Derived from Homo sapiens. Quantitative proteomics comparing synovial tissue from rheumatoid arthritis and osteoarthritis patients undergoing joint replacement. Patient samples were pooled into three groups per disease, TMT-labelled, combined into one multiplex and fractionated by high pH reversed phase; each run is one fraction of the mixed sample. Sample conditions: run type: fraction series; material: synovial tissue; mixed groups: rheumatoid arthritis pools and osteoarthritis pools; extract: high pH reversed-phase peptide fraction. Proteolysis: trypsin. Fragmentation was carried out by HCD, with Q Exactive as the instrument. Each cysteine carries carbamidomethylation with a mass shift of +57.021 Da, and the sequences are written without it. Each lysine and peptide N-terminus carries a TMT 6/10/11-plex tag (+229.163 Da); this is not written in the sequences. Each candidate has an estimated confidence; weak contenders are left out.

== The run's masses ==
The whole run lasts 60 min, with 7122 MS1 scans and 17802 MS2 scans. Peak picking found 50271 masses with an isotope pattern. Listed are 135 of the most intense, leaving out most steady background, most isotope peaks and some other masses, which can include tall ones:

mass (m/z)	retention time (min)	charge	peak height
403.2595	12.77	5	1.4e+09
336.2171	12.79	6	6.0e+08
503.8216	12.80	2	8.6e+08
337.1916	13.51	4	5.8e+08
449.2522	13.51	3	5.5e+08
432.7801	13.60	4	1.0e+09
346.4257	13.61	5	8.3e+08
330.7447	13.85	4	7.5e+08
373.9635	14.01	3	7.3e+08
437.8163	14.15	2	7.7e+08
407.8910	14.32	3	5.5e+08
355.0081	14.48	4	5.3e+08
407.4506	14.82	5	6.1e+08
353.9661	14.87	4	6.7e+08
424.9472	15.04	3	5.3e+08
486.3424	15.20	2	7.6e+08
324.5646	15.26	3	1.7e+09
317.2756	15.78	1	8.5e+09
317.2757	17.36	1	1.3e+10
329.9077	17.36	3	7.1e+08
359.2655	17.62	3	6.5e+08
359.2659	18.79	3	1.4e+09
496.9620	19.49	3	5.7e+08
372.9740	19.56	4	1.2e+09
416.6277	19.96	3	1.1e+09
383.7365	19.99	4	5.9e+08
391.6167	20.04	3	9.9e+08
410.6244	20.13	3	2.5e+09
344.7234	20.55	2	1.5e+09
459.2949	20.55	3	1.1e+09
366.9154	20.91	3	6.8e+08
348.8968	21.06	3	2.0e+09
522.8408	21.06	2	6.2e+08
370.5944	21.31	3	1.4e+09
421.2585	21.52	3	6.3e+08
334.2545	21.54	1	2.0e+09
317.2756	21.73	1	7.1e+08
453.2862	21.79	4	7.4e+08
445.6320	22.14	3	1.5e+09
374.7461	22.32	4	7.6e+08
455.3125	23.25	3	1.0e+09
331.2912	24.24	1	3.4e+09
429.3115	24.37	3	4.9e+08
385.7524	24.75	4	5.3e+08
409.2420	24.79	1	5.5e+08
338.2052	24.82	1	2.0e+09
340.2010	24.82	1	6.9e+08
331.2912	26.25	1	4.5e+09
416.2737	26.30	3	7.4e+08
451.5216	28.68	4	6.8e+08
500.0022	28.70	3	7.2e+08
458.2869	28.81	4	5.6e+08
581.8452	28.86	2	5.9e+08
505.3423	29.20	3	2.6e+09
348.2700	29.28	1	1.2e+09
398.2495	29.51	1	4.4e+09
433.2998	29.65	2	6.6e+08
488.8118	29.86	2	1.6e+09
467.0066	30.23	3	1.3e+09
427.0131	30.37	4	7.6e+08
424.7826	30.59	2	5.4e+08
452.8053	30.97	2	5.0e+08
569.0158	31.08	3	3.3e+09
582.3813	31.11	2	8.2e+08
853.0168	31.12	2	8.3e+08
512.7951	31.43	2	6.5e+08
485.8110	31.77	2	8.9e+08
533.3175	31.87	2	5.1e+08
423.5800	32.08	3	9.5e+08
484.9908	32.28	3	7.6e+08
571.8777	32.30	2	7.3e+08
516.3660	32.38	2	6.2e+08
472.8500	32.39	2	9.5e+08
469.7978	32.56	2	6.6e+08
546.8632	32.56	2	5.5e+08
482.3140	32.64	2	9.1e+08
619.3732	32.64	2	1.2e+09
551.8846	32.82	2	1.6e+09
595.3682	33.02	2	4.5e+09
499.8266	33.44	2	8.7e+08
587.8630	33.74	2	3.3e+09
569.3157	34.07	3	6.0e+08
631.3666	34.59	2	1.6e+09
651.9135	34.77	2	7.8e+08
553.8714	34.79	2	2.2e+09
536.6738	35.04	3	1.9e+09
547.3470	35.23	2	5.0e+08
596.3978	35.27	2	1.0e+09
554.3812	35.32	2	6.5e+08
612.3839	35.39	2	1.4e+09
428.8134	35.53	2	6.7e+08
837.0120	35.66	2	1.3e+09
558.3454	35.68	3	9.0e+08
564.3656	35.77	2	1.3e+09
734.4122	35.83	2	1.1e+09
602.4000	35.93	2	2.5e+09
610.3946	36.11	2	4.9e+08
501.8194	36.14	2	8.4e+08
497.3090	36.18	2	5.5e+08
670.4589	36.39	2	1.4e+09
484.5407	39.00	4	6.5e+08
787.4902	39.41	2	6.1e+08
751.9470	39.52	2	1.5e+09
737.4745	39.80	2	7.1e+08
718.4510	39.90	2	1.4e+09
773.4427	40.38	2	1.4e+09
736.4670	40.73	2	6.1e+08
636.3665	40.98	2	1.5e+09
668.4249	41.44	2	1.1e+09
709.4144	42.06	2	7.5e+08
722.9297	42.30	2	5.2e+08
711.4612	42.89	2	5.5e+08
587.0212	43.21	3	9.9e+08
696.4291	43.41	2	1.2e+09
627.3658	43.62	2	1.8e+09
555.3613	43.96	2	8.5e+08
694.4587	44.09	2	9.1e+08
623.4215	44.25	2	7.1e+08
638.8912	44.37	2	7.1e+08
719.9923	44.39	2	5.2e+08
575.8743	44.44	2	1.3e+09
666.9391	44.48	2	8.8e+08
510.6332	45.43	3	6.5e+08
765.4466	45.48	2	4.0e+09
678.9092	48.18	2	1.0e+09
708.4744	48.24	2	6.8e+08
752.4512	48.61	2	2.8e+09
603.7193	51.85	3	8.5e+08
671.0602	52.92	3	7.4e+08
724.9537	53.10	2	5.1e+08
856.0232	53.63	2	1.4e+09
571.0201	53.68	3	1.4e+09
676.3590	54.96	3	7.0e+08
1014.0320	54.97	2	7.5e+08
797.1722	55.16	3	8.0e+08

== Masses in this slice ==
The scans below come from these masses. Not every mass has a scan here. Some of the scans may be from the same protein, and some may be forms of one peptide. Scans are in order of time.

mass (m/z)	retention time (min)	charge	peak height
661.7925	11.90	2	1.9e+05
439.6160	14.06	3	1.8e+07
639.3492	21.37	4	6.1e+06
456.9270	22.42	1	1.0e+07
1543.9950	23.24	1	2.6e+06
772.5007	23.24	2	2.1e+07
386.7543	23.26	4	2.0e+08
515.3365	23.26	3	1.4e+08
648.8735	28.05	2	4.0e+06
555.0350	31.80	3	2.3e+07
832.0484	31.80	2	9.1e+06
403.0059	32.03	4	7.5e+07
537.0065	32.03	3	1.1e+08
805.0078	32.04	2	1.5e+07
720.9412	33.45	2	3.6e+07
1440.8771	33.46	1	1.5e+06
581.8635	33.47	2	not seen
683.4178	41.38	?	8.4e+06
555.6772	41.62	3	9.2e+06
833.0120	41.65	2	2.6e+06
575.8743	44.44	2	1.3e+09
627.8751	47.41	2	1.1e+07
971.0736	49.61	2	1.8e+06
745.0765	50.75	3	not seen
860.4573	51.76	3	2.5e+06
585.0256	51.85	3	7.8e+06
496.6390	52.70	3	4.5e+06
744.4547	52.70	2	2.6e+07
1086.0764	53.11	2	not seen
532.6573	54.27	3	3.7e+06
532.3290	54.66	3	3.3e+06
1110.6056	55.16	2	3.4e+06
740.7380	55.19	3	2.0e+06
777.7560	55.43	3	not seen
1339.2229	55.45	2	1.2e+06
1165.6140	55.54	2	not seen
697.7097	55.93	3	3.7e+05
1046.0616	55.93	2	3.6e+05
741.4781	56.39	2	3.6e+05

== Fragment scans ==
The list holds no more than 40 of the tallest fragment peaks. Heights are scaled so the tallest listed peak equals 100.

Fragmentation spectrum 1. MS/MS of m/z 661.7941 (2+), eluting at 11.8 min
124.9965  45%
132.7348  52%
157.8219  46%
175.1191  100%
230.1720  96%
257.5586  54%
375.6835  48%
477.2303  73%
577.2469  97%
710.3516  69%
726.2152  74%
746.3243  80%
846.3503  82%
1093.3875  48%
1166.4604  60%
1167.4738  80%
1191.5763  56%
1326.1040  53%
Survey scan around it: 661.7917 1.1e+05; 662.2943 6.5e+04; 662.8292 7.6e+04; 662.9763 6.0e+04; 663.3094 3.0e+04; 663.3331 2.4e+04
Marked peaks:
- 175.1191: y1+
- 577.2469: y4+
- 846.3503: y7+
- 477.2303: b2+
- 746.3243: b5+
Top candidate: SCPGDCNQR (0.60)

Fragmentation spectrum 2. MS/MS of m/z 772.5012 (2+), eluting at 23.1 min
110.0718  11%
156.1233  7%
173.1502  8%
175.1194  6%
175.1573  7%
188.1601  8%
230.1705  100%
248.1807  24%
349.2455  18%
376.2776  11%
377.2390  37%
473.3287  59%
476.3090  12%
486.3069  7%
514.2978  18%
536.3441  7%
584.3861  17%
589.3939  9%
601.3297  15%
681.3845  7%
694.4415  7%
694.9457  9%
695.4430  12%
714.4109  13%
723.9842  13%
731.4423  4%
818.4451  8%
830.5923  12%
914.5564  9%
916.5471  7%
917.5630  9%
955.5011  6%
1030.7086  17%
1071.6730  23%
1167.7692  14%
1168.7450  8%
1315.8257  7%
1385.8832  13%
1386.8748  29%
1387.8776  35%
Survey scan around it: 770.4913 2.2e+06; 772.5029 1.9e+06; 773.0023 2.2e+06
Marked peaks:
- 376.2776: y1+
- 473.3287: y2+
- 830.5923: y3+
- 1030.7086: y5+
- 1167.7692: y6+
- 584.3861: y6++
- 377.2390: b1+
- 514.2978: b2+
- 601.3297: b3+
- 714.4109: b4+
- 1071.6730: b5+
- 536.3441: b5++
- 1168.7450: b6+
- 349.2455: a1+
- 486.3069: a2+
- 695.4430: int(HSLK)
- 110.0718: Imm-H
- 230.1705: cleaved tag
Top candidate: FHSLKPK (0.99)

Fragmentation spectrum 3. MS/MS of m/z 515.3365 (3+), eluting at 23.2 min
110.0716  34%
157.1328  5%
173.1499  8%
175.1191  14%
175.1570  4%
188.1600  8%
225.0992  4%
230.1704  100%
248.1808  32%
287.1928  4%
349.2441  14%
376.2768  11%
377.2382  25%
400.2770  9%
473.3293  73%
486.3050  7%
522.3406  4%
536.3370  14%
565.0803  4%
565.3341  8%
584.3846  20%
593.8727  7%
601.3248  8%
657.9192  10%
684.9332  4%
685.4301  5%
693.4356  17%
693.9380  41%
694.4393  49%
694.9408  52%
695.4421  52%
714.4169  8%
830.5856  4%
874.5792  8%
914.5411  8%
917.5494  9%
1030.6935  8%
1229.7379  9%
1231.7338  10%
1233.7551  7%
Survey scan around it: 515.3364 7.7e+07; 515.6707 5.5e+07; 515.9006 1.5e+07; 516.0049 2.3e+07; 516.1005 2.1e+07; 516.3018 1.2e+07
The same neutral mass as scan 2, at another charge and at about the same time. The peaks in common include scan 2's b3+, b4+, b5++, y1+, y2+, y3+, y5+ and y6++.
Marked peaks:
- 376.2768: y1+
- 473.3293: y2+
- 830.5856: y3+
- 1030.6935: y5+
- 584.3846: y6++
- 377.2382: b1+
- 601.3248: b3+
- 714.4169: b4+
- 536.3370: b5++
- 349.2441: a1+
- 486.3050: a2+
- 695.4421: int(HSLK)
- 110.0716: Imm-H
- 230.1704: cleaved tag
Top candidate: FHSLKPK (0.99)

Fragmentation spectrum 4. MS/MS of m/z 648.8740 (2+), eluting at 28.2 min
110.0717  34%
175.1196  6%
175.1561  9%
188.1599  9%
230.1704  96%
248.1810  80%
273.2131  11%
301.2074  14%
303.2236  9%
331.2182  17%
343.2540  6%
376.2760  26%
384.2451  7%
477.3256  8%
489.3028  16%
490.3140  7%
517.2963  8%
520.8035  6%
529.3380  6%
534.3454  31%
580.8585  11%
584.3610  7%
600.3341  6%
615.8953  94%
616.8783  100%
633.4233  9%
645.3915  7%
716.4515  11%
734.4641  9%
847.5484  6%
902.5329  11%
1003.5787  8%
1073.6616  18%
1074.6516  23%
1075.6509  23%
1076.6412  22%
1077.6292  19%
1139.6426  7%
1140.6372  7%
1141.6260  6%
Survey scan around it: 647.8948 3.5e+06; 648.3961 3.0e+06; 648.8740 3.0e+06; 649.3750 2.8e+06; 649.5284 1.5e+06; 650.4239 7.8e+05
Marked peaks:
- 376.2760: y1+
- 477.3256: y2+
- 534.3454: y3+
- 331.2182: b1+
- 517.2963: b2+
- 716.4515: y5-CH4SO+
- 902.5329: y6-CH4SO+
- 600.3341: b3-CH4SO+
- 303.2236: a1+
- 489.3028: a2+
- 616.8783: prec-CH4SO++
- 230.1704: cleaved tag
Top candidate: TWM[Oxidation]VGTK (0.99)

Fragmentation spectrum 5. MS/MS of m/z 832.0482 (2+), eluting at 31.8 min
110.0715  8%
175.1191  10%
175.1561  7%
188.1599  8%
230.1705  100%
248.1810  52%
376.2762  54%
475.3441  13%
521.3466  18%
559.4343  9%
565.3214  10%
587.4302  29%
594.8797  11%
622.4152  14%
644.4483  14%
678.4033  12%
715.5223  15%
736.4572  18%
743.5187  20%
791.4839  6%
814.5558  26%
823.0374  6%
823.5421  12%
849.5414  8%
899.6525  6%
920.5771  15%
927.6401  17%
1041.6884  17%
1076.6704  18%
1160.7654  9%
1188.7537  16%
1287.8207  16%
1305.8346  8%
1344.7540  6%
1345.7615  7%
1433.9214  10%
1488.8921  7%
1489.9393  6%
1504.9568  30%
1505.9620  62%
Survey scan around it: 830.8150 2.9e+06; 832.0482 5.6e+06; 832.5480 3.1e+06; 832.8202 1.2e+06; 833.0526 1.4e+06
Marked peaks:
- 376.2762: y1+
- 475.3441: y2+
- 622.4152: y3+
- 736.4572: y4+
- 849.5414: y5+
- 920.5771: y6+
- 1076.6704: y8+
- 587.4302: b1+
- 644.4483: b2+
- 743.5187: b3+
- 814.5558: b4+
- 927.6401: b5+
- 1041.6884: b6+
- 521.3466: b6++
- 1188.7537: b7+
- 594.8797: b7++
- 1287.8207: b8+
- 559.4343: a1+
- 715.5223: a3+
- 823.0374: prec-H2O++
- 823.5421: prec-NH3++
- 230.1705: cleaved tag
Top candidate: KGVAINFVK (0.99)

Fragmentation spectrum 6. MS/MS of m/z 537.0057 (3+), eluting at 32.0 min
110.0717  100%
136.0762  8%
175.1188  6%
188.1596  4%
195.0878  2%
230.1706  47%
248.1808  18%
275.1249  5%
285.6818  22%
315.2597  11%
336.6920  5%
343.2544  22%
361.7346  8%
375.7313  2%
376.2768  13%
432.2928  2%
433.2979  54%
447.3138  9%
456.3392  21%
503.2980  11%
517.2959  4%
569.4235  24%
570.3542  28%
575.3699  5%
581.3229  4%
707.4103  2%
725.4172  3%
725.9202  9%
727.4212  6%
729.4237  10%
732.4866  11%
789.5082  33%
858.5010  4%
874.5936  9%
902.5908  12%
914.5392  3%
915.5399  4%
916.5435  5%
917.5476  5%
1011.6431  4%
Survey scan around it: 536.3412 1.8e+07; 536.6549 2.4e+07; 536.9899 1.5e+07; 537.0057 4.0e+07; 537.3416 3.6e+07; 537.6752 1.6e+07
Marked peaks:
- 376.2768: y1+
- 433.2979: y2+
- 570.3542: y3+
- 285.6818: y3++
- 707.4103: y4+
- 343.2544: b1+
- 456.3392: b2+
- 569.4235: b3+
- 732.4866: b4+
- 789.5082: b5+
- 902.5908: b6+
- 315.2597: a1+
- 874.5936: a6+
- 195.0878: int(HG)
- 275.1249: int(HH)
- 110.0717: Imm-H
- 136.0762: Imm-Y
- 230.1706: cleaved tag
Top candidate: LLLYGLHHGK (0.99)

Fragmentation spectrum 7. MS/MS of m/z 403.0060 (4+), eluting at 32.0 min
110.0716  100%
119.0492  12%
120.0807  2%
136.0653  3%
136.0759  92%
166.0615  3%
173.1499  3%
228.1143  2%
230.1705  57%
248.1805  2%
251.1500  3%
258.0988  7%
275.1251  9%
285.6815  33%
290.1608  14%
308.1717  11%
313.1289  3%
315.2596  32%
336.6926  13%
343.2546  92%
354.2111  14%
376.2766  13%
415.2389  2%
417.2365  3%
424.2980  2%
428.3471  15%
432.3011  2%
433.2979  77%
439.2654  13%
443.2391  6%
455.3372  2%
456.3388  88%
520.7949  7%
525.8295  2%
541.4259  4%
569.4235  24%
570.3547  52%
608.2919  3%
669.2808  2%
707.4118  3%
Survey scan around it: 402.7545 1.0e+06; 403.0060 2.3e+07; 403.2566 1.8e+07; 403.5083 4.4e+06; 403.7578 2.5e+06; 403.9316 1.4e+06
Same neutral mass as scan 6, in a different charge state and at about the same time. The peaks in common include that scan's b1+, b2+, b3+, y1+, y2+, y3+, y3++ and y4+.
Marked peaks:
- 376.2766: y1+
- 433.2979: y2+
- 570.3547: y3+
- 285.6815: y3++
- 707.4118: y4+
- 354.2111: y4++
- 439.2654: y6++
- 520.7949: y7++
- 343.2546: b1+
- 456.3388: b2+
- 569.4235: b3+
- 315.2596: a1+
- 428.3471: a2+
- 541.4259: a3+
- 251.1500: int(LH)
- 275.1251: int(HH)
- 308.1717: int(GLH)
- 110.0716: Imm-H
- 136.0759: Imm-Y
- 230.1705: cleaved tag
Top candidate: LLLYGLHHGK (0.99)

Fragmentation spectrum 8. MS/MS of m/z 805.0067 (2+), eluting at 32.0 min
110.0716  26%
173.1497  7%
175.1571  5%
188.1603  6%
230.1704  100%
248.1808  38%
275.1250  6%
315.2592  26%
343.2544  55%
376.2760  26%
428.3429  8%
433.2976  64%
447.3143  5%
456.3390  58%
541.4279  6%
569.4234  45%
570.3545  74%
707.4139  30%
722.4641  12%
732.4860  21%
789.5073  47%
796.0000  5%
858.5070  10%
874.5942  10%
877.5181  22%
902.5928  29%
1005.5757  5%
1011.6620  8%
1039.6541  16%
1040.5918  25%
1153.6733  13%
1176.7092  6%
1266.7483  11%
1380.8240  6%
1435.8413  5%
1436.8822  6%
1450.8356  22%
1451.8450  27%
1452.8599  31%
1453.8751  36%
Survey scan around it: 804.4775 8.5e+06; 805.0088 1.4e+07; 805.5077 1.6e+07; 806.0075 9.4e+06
Same neutral mass as scan 6, in a different charge state and at about the same time. Shared peaks include scan 6's b3+, b4+, b5+, b6+, y1+, y2+, y3+ and y4+.
Marked peaks:
- 376.2760: y1+
- 433.2976: y2+
- 570.3545: y3+
- 707.4139: y4+
- 877.5181: y6+
- 1040.5918: y7+
- 1153.6733: y8+
- 1266.7483: y9+
- 343.2544: b1+
- 456.3390: b2+
- 569.4234: b3+
- 732.4860: b4+
- 789.5073: b5+
- 902.5928: b6+
- 1039.6541: b7+
- 1176.7092: b8+
- 315.2592: a1+
- 428.3429: a2+
- 541.4279: a3+
- 874.5942: a6+
- 1011.6620: a7+
- 796.0000: prec-H2O++
- 275.1250: int(HH)
- 110.0716: Imm-H
- 230.1704: cleaved tag
Top candidate: LLLYGLHHGK (0.99)

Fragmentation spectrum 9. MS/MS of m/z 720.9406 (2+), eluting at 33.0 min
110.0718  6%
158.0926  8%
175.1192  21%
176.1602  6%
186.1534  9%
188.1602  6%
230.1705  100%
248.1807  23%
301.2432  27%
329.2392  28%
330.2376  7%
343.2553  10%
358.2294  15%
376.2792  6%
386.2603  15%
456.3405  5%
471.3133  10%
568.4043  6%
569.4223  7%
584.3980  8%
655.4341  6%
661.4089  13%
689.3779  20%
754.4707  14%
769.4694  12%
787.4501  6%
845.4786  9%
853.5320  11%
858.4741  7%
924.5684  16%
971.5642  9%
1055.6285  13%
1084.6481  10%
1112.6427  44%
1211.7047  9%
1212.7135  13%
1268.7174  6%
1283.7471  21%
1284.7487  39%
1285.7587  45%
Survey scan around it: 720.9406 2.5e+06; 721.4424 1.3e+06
Marked peaks:
- 175.1192: y1+
- 845.4786: y9+
- 1055.6285: y11+
- 1112.6427: y12+
- 329.2392: b1+
- 386.2603: b2+
- 754.4707: b6+
- 853.5320: b7+
- 924.5684: b8+
- 158.0926: y1-NH3+
- 301.2432: a1+
- 230.1705: cleaved tag
Top candidate: VGPISAVAITAGR (0.99)

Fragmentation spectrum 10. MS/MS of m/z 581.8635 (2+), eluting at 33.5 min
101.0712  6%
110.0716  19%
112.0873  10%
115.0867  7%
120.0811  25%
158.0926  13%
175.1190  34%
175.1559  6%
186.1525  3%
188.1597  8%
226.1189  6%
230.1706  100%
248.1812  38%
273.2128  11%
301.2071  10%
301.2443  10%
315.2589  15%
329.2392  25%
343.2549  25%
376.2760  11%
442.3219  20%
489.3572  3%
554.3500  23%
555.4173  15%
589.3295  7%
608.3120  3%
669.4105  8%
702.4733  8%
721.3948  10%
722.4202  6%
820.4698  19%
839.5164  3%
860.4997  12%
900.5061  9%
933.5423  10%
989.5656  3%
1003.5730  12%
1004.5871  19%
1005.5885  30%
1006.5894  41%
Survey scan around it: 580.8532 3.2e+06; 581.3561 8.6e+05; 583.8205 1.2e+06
Marked peaks:
- 175.1190: y1+
- 608.3120: y5+
- 721.3948: y6+
- 820.4698: y7+
- 343.2549: b1+
- 442.3219: b2+
- 555.4173: b3+
- 702.4733: b4+
- 158.0926: y1-NH3+
- 315.2589: a1+
- 101.0712: Imm-Q
- 112.0873: Imm-R-NH3
- 120.0811: Imm-F
- 230.1706: cleaved tag
Top candidate: IVIFTQGR (0.99)

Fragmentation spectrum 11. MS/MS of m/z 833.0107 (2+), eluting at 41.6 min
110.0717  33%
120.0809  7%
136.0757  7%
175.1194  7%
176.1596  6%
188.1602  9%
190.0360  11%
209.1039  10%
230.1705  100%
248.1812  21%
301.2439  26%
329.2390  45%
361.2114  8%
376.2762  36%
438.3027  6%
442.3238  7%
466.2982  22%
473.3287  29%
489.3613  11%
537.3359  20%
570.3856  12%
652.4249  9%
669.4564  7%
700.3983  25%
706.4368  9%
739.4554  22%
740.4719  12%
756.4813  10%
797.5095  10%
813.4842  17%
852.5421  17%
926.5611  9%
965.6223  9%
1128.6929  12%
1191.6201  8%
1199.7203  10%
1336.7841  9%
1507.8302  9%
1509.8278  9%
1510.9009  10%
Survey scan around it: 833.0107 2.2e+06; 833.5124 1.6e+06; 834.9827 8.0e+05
Marked peaks:
- 376.2762: y1+
- 489.3613: y2+
- 652.4249: y3+
- 739.4554: y4+
- 852.5421: y5+
- 965.6223: y6+
- 1128.6929: y7+
- 1199.7203: y8+
- 1336.7841: y9+
- 329.2390: b1+
- 466.2982: b2+
- 537.3359: b3+
- 700.3983: b4+
- 813.4842: b5+
- 926.5611: b6+
- 301.2439: a1+
- 438.3027: a2+
- 209.1039: int(HA)
- 110.0717: Imm-H
- 136.0757: Imm-Y
- 230.1705: cleaved tag
Top candidate: VHAYIISYLK (0.99)

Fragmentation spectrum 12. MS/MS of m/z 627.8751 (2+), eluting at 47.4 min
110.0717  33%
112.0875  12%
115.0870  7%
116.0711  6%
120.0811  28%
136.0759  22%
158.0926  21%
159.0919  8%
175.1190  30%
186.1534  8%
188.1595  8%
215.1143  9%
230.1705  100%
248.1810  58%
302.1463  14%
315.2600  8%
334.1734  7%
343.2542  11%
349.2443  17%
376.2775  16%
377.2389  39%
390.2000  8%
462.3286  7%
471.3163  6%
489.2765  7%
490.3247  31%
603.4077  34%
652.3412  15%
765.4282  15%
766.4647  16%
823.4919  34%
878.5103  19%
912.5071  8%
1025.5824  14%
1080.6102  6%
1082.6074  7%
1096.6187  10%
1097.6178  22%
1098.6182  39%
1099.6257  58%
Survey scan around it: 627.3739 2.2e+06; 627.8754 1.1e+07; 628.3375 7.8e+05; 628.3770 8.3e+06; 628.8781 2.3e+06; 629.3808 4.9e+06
Marked peaks:
- 175.1190: y1+
- 489.2765: y5+
- 652.3412: y6+
- 765.4282: y7+
- 878.5103: y8+
- 377.2389: b1+
- 490.3247: b2+
- 603.4077: b3+
- 766.4647: b4+
- 823.4919: b5+
- 158.0926: y1-NH3+
- 215.1143: y2-NH3+
- 302.1463: y3-NH3+
- 349.2443: a1+
- 462.3286: a2+
- 334.1734: int(LYG)
- 112.0875: Imm-R-NH3
- 120.0811: Imm-F
- 136.0759: Imm-Y
- 230.1705: cleaved tag
Top candidate: FLLYGLSGR (0.99)

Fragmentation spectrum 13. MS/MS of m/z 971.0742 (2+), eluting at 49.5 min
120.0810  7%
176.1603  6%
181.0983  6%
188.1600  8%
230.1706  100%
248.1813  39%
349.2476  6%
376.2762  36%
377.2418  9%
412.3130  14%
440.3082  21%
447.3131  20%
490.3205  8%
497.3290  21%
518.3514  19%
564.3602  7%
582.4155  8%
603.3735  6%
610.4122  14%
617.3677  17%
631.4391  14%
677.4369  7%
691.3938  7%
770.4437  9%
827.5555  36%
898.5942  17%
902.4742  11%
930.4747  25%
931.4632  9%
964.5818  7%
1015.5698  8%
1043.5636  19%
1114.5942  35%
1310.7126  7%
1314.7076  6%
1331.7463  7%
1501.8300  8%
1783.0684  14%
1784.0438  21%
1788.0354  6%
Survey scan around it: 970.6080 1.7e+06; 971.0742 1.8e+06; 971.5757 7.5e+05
Marked peaks:
- 376.2762: y1+
- 447.3131: y2+
- 518.3514: y3+
- 631.4391: y4+
- 827.5555: y6+
- 898.5942: y7+
- 1331.7463: y10+
- 1501.8300: y12+
- 440.3082: b2+
- 497.3290: b3+
- 610.4122: b4+
- 770.4437: b5+
- 930.4747: b6+
- 1043.5636: b7+
- 1114.5942: b8+
- 1310.7126: b10+
- 1314.7076: y10-NH3+
- 412.3130: a2+
- 582.4155: a4+
- 902.4742: a6+
- 1015.5698: a7+
- 230.1706: cleaved tag
Top candidate: PIGLCCIAPVLAAK (0.99)

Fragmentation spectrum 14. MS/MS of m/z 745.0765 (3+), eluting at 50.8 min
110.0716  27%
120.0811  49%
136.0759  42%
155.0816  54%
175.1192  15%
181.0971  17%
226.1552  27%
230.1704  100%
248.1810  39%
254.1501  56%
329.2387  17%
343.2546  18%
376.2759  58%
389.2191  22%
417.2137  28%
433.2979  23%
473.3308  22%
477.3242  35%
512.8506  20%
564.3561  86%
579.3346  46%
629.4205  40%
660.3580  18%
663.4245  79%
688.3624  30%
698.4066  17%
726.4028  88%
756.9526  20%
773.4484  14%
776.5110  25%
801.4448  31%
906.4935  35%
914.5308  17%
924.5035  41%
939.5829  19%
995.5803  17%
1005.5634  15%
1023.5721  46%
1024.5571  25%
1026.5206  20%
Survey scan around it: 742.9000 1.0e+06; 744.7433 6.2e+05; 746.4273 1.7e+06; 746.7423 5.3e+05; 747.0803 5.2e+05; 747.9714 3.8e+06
Marked peaks:
- 175.1192: y1+
- 1026.5206: y10+
- 660.3580: y13++
- 688.3624: b4+
- 801.4448: b5+
- 914.5308: b6+
- 773.4484: a5+
- 120.0811: Imm-F
- 230.1704: cleaved tag
Top candidate: WGQSLLPPVSTSFTTGGLR (0.75)

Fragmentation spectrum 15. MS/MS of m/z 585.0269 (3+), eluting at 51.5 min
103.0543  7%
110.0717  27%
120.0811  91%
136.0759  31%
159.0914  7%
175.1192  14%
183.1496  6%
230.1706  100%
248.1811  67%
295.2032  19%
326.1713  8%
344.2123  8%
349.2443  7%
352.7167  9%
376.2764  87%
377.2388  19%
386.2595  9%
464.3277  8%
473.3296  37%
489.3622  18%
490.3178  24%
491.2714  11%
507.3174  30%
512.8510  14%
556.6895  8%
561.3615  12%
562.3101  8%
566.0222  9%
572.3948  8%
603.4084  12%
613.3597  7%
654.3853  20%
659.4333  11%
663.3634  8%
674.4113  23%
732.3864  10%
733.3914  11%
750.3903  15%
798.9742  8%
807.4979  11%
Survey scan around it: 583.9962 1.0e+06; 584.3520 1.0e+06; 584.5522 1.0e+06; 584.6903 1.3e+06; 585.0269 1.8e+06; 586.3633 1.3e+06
Marked peaks:
- 175.1192: y1+
- 295.2032: y3++
- 352.7167: y4++
- 377.2388: b1+
- 603.4084: b3+
- 807.4979: b5+
- 349.2443: a1+
- 120.0811: Imm-F
- 230.1706: cleaved tag
Top candidate: FLLFGIQDGKR as its M+1 isotope (0.90)

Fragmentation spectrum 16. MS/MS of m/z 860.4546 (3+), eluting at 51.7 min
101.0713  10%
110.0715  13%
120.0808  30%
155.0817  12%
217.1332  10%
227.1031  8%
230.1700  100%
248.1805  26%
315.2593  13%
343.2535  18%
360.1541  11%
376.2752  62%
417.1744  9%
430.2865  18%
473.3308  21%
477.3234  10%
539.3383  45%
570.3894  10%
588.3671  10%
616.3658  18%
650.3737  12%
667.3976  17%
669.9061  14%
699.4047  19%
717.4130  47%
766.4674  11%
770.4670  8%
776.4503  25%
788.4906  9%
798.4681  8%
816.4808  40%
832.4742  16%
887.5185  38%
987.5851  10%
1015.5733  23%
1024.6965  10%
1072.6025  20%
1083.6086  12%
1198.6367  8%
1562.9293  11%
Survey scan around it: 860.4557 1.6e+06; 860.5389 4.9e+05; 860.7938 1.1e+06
Marked peaks:
- 376.2752: y1+
- 539.3383: y2+
- 667.3976: y3+
- 766.4674: y4+
- 343.2535: b1+
- 430.2865: b2+
- 616.3658: b3+
- 717.4130: b4+
- 816.4808: b5+
- 887.5185: b6+
- 1015.5733: b7+
- 1072.6025: b8+
- 650.3737: y3-NH3+
- 1083.6086: y7-CH4SO+
- 1198.6367: y8-CH4SO+
- 699.4047: b4-H2O+
- 798.4681: b5-H2O+
- 315.2593: a1+
- 588.3671: a3+
- 788.4906: a5+
- 987.5851: a7+
- 155.0817: int(GP)
- 360.1541: int(PFD)
- 417.1744: int(GPFD)
- 101.0713: Imm-Q
- 120.0808: Imm-F
- 230.1700: cleaved tag
Top candidate: LSWTVAQGPFDSFM[Oxidation]VQYK as its M+1 isotope (0.80); or LSWTVAQGP[Oxidation]FDSFMVQYK as its M+1 isotope (0.15)

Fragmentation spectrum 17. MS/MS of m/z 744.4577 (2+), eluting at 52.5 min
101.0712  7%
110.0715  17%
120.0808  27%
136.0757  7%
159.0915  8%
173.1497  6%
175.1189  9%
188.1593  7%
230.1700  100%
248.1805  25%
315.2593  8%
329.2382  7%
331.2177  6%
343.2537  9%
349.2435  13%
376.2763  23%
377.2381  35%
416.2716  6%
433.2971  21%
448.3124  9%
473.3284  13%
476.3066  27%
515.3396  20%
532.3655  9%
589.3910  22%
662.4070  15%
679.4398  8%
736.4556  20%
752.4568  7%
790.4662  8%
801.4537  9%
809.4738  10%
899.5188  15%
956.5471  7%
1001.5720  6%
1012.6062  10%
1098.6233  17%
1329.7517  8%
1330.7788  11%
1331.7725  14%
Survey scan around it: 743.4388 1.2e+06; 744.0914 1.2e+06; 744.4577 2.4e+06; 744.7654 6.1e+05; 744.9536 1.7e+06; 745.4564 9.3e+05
Marked peaks:
- 376.2763: y1+
- 433.2971: y2+
- 532.3655: y3+
- 679.4398: y4+
- 736.4556: y5+
- 899.5188: y6+
- 1012.6062: y7+
- 377.2381: b1+
- 476.3066: b2+
- 589.3910: b3+
- 752.4568: b4+
- 809.4738: b5+
- 956.5471: b6+
- 416.2716: y2-NH3+
- 515.3396: y3-NH3+
- 662.4070: y4-NH3+
- 349.2435: a1+
- 448.3124: a2+
- 120.0808: Imm-F
- 136.0757: Imm-Y
- 230.1700: cleaved tag
Top candidate: FVLYGFVGK (0.99)

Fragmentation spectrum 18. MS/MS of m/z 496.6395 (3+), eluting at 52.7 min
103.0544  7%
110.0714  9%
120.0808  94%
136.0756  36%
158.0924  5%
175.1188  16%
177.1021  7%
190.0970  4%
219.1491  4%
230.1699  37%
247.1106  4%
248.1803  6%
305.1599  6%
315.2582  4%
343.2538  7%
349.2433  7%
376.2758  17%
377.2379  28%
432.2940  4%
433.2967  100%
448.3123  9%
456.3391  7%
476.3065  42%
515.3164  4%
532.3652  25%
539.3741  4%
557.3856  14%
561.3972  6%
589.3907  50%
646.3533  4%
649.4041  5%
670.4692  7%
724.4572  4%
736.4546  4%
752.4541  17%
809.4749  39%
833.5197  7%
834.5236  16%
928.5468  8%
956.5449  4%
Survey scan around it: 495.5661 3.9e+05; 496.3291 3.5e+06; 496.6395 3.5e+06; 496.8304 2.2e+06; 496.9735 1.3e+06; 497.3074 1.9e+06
Same neutral mass as scan 17, in a different charge state and at about the same time. The peaks in common include scan 17's b3+, b4+, b5+, b6+, y1+, y2+, y3+ and y5+.
Marked peaks:
- 376.2758: y1+
- 433.2967: y2+
- 532.3652: y3+
- 736.4546: y5+
- 377.2379: b1+
- 476.3065: b2+
- 589.3907: b3+
- 752.4541: b4+
- 809.4749: b5+
- 956.5449: b6+
- 349.2433: a1+
- 448.3123: a2+
- 561.3972: a3+
- 724.4572: a4+
- 928.5468: a6+
- 120.0808: Imm-F
- 136.0756: Imm-Y
- 230.1699: cleaved tag
Top candidate: FVLYGFVGK (0.99)

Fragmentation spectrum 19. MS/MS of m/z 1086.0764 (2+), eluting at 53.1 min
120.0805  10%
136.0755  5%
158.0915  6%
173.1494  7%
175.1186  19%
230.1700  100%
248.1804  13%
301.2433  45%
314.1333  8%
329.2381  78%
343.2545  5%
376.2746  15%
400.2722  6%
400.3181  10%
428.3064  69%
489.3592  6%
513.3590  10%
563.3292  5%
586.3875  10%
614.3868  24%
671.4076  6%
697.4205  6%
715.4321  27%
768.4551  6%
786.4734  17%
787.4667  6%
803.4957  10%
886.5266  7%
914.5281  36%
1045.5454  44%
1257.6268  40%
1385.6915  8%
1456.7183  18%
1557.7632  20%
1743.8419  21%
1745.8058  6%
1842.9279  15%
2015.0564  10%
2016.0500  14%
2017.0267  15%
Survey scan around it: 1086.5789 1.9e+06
Marked peaks:
- 175.1186: y1+
- 563.3292: y4+
- 1045.5454: y8+
- 1257.6268: y10+
- 1385.6915: y11+
- 1456.7183: y12+
- 1557.7632: y13+
- 1743.8419: y14+
- 1842.9279: y15+
- 329.2381: b1+
- 428.3064: b2+
- 614.3868: b3+
- 715.4321: b4+
- 786.4734: b5+
- 914.5281: b6+
- 158.0915: y1-NH3+
- 697.4205: b4-H2O+
- 768.4551: b5-H2O+
- 301.2433: a1+
- 586.3875: a3+
- 314.1333: int(PDT)
- 120.0805: Imm-F
- 136.0755: Imm-Y
- 230.1700: cleaved tag
Top candidate: VVWTAQPDTFAYFQLR (0.99)

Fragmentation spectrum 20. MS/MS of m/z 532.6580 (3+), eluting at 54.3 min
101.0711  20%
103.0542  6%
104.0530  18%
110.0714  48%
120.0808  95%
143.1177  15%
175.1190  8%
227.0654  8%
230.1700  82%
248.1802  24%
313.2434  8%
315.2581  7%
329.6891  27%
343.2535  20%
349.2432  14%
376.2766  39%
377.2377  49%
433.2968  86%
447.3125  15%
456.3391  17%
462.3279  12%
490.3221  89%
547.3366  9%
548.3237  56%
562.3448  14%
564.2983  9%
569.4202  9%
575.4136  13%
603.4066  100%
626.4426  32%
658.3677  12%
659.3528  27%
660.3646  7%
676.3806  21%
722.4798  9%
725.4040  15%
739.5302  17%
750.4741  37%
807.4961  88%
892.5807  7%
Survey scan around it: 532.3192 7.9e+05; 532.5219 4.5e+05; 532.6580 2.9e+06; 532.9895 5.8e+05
Marked peaks:
- 376.2766: y1+
- 433.2968: y2+
- 548.3237: y3+
- 676.3806: y4+
- 377.2377: b1+
- 490.3221: b2+
- 603.4066: b3+
- 750.4741: b4+
- 807.4961: b5+
- 658.3677: y4-H2O+
- 659.3528: y4-NH3+
- 329.6891: y4-H2O++
- 349.2432: a1+
- 462.3279: a2+
- 575.4136: a3+
- 722.4798: a4+
- 101.0711: Imm-Q
- 120.0808: Imm-F
- 230.1700: cleaved tag
Top candidate: FLLFGIQDGK (0.99)

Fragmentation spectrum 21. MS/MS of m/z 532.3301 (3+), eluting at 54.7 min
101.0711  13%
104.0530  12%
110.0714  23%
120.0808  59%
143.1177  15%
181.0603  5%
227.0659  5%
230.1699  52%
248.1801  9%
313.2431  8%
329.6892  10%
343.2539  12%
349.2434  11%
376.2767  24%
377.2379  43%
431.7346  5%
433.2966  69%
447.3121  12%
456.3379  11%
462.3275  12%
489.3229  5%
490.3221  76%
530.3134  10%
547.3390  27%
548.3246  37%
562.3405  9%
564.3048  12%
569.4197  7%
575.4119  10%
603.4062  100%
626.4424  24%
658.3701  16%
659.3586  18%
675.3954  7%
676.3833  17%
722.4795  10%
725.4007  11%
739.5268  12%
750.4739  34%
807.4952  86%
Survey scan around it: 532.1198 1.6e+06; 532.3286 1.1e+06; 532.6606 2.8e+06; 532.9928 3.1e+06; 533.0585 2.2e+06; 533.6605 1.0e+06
Marked peaks:
- 376.2767: y1+
- 433.2966: y2+
- 547.3390: y3+
- 675.3954: y4+
- 377.2379: b1+
- 490.3221: b2+
- 603.4062: b3+
- 750.4739: b4+
- 807.4952: b5+
- 530.3134: y3-NH3+
- 658.3701: y4-NH3+
- 329.6892: y4-NH3++
- 349.2434: a1+
- 462.3275: a2+
- 575.4119: a3+
- 722.4795: a4+
- 101.0711: Imm-Q
- 120.0808: Imm-F
- 230.1699: cleaved tag
Top candidate: FLLFGLQNGK (0.99)

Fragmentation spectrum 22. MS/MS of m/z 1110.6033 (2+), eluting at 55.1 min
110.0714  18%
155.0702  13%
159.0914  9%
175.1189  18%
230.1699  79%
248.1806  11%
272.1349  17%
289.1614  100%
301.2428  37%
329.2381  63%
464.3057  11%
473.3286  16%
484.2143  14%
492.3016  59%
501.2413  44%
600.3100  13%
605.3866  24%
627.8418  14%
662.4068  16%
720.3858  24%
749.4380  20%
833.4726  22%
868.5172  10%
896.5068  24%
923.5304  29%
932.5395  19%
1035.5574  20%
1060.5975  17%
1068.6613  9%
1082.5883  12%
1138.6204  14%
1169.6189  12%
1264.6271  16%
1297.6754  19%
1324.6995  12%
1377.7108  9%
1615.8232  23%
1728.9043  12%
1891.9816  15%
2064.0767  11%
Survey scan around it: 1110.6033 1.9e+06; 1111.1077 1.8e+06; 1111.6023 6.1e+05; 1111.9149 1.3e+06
Marked peaks:
- 175.1189: y1+
- 289.1614: y2+
- 501.2413: y4+
- 600.3100: y5+
- 923.5304: y8+
- 1138.6204: y10+
- 1324.6995: y11+
- 1615.8232: y14+
- 1728.9043: y15+
- 1891.9816: y16+
- 329.2381: b1+
- 492.3016: b2+
- 605.3866: b3+
- 662.4068: b4+
- 749.4380: b5+
- 896.5068: b6+
- 1082.5883: b7+
- 1169.6189: b8+
- 1297.6754: b9+
- 272.1349: y2-NH3+
- 484.2143: y4-NH3+
- 1377.7108: b10-NH3+
- 301.2428: a1+
- 464.3057: a2+
- 868.5172: a6+
- 159.0914: Imm-W
- 230.1699: cleaved tag
Top candidate: VYIGSFWSQPLLVPDNR (0.99)

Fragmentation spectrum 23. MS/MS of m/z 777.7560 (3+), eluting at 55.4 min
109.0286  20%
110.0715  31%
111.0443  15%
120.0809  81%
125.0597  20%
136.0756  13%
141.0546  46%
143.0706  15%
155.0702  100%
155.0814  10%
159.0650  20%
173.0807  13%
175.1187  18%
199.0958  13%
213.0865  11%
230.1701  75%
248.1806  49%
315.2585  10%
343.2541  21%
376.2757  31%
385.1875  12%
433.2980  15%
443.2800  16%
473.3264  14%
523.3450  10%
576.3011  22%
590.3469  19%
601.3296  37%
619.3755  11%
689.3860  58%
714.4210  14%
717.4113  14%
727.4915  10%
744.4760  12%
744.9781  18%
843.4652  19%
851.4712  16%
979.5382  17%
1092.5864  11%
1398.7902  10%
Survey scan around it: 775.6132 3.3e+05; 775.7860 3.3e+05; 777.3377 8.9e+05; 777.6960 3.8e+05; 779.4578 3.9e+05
Marked peaks:
- 175.1187: y1+
- 343.2541: b1+
- 717.4113: b4+
- 315.2585: a1+
- 120.0809: Imm-F
- 136.0756: Imm-Y
- 230.1701: cleaved tag
Top candidate: LSWTVAQGPFDSFVVQYR as its M+2 isotope (0.25); or MSAGLPGPEAARSGDAAANK as its M+2 isotope (0.25)

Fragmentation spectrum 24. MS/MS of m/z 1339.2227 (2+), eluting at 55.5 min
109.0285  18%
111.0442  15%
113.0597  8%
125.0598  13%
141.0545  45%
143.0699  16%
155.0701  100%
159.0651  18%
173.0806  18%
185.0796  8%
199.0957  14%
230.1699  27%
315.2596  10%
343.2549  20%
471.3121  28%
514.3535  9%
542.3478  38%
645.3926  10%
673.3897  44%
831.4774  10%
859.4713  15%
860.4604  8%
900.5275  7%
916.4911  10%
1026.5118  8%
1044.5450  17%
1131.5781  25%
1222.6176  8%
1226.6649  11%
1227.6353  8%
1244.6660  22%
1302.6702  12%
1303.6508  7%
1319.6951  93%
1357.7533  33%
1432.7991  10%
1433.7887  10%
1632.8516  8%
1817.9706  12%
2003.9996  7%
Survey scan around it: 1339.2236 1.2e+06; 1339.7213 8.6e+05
Marked peaks:
- 1026.5118: y10+
- 1319.6951: y13+
- 1432.7991: y14+
- 1817.9706: y18+
- 343.2549: b1+
- 471.3121: b2+
- 542.3478: b3+
- 673.3897: b4+
- 859.4713: b5+
- 916.4911: b6+
- 1044.5450: b7+
- 1131.5781: b8+
- 1244.6660: b9+
- 1357.7533: b10+
- 1302.6702: y13-NH3+
- 1226.6649: b9-H2O+
- 1227.6353: b9-NH3+
- 315.2596: a1+
- 514.3535: a3+
- 645.3926: a4+
- 831.4774: a5+
- 230.1699: cleaved tag
Top candidate: LQAMWGQSLLPPVSTSFTTGGLR as its M+1 isotope (0.99)

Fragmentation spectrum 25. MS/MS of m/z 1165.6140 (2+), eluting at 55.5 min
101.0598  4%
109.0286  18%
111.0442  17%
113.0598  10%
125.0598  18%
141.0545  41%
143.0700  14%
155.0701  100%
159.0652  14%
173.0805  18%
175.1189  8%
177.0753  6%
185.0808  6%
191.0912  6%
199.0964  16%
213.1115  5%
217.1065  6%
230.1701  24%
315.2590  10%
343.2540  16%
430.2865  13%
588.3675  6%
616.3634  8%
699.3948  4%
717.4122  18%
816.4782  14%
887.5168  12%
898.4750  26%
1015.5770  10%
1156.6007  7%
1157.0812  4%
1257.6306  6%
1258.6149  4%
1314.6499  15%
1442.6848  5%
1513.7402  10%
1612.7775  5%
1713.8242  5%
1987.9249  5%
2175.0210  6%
Marked peaks:
- 175.1189: y1+
- 898.4750: y7+
- 1257.6306: y10+
- 1314.6499: y11+
- 1513.7402: y13+
- 343.2540: b1+
- 430.2865: b2+
- 616.3634: b3+
- 717.4122: b4+
- 816.4782: b5+
- 887.5168: b6+
- 1015.5770: b7+
- 699.3948: b4-H2O+
- 315.2590: a1+
- 588.3675: a3+
- 1156.6007: prec-NH3++
- 230.1701: cleaved tag
Top candidate: LSWTVAQGPFDSFVVQYR as its M+1 isotope (0.99)

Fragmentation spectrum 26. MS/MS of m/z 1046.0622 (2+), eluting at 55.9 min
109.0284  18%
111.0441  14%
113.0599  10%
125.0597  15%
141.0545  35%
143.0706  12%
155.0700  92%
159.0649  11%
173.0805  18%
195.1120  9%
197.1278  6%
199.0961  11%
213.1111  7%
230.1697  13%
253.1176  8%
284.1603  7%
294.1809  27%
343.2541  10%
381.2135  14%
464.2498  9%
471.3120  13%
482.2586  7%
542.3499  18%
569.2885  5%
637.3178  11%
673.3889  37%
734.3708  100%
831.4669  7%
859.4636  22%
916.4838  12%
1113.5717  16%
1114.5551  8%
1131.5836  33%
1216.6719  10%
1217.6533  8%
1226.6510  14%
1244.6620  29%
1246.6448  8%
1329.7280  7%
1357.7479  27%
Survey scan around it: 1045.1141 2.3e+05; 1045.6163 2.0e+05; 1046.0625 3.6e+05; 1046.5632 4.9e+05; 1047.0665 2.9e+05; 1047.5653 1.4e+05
Marked peaks:
- 253.1176: y2+
- 637.3178: y6+
- 734.3708: y7+
- 343.2541: b1+
- 471.3120: b2+
- 542.3499: b3+
- 673.3889: b4+
- 859.4636: b5+
- 916.4838: b6+
- 1131.5836: b8+
- 1244.6620: b9+
- 1357.7479: b10+
- 1113.5717: b8-H2O+
- 1114.5551: b8-NH3+
- 1226.6510: b9-H2O+
- 1216.6719: a9+
- 195.1120: int(PP)
- 197.1278: int(PV)
- 284.1603: int(PVS)
- 294.1809: int(PPV)
- 381.2135: int(PPVS)
- 482.2586: int(PPVST)
- 569.2885: int(PPVSTS)
- 230.1697: cleaved tag
Top candidate: LQAMWGQSLLPPVSTSF (0.99)

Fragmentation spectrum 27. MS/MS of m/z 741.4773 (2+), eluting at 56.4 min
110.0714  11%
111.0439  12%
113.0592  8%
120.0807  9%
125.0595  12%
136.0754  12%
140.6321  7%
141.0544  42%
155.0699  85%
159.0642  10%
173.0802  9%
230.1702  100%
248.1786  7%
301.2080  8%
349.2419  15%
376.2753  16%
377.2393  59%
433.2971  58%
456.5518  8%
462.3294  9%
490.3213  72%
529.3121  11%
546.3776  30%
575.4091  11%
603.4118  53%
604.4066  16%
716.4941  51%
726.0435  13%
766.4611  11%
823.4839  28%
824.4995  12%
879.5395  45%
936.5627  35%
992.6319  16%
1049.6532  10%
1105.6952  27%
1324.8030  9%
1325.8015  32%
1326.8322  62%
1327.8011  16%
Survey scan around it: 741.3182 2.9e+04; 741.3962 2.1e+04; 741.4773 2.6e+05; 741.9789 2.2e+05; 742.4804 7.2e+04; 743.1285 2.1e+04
Marked peaks:
- 376.2753: y1+
- 433.2971: y2+
- 546.3776: y3+
- 716.4941: y5+
- 879.5395: y6+
- 992.6319: y7+
- 377.2393: b1+
- 490.3213: b2+
- 603.4118: b3+
- 766.4611: b4+
- 823.4839: b5+
- 936.5627: b6+
- 1049.6532: b7+
- 349.2419: a1+
- 462.3294: a2+
- 575.4091: a3+
- 120.0807: Imm-F
- 136.0754: Imm-Y
- 230.1702: cleaved tag
Top candidate: FLLYGLLGK (0.99)

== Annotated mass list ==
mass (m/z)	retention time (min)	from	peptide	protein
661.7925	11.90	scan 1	SCPGDCNQR (uncertain)	TNXB, if the peptide is right
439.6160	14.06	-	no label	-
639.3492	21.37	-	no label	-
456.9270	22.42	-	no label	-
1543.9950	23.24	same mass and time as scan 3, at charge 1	FHSLKPK	EHD2 (or a close relative)
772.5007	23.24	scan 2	FHSLKPK	EHD2 (or a close relative)
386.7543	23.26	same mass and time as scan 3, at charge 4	FHSLKPK	EHD2 (or a close relative)
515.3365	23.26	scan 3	FHSLKPK	EHD2 (or a close relative)
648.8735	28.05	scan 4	TWM[Oxidation]VGTK	EHD2
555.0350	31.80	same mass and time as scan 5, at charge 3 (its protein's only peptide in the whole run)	KGVAINFVK	EIF4A3 (rests on one peptide)
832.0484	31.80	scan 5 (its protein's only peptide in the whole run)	KGVAINFVK	EIF4A3 (rests on one peptide)
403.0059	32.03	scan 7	LLLYGLHHGK	TNXB
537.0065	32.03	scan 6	LLLYGLHHGK	TNXB
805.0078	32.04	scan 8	LLLYGLHHGK	TNXB
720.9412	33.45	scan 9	VGPISAVAITAGR	TNXB
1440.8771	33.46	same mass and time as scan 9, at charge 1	VGPISAVAITAGR	TNXB
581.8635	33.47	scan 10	IVIFTQGR	ADK
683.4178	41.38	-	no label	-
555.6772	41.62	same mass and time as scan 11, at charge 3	VHAYIISYLK	EHD2 (or a close relative)
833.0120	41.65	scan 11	VHAYIISYLK	EHD2 (or a close relative)
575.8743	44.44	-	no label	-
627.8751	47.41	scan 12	FLLYGLSGR	TNXB
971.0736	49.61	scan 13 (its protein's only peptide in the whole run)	PIGLCCIAPVLAAK	GATD3 (rests on one peptide)
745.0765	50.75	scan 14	WGQSLLPPVSTSFTTGGLR (uncertain)	TNXB, if the peptide is right
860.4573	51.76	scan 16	LSWTVAQGPFDSFM[Oxidation]VQYK as its M+1 isotope (site uncertain)	TNXB
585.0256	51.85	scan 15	FLLFGIQDGKR as its M+1 isotope	TNXB
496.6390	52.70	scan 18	FVLYGFVGK	TNXB
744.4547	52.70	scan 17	FVLYGFVGK	TNXB
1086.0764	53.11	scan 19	VVWTAQPDTFAYFQLR	TNXB
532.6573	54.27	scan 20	FLLFGIQDGK	TNXB
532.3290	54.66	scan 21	FLLFGLQNGK	TNXB
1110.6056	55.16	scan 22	VYIGSFWSQPLLVPDNR	EHD2
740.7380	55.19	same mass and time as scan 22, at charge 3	VYIGSFWSQPLLVPDNR	EHD2
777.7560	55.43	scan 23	LSWTVAQGPFDSFVVQYR as its M+2 isotope (only a guess)	TNXB, if the peptide is right
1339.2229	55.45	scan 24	LQAMWGQSLLPPVSTSFTTGGLR as its M+1 isotope	TNXB
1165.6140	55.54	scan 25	LSWTVAQGPFDSFVVQYR as its M+1 isotope	TNXB
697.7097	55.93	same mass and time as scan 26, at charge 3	LQAMWGQSLLPPVSTSF	TNXB
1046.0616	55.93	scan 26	LQAMWGQSLLPPVSTSF	TNXB
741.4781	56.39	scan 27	FLLYGLLGK	TNXB

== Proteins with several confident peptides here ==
- Scans 2, 3, 4, 11 and 22: 4 peptides of EH domain-containing protein 2 (EHD2, Q9NZN4). These scans cover residues 252-268, 306-315, 371-377 and 474-480 of its 543 residues. 2 of the peptides could also come from a close relative.
- Scans 6, 7, 8, 9, 12, 15, 16, 17, 18, 19, 20, 21, 24, 25, 26 and 27: 13 peptides of Tenascin-X (TNXB, P22105). These scans cover residues 979-994, 1128-1136, 1279-1296, 1643-1653, 1739-1747, 1842-1851, 1853-1865, 3328-3337, 3421-3429, 3467-3484 and 4001-4023 of its 4244 residues. Scans 1, 14 and 23 may belong here too.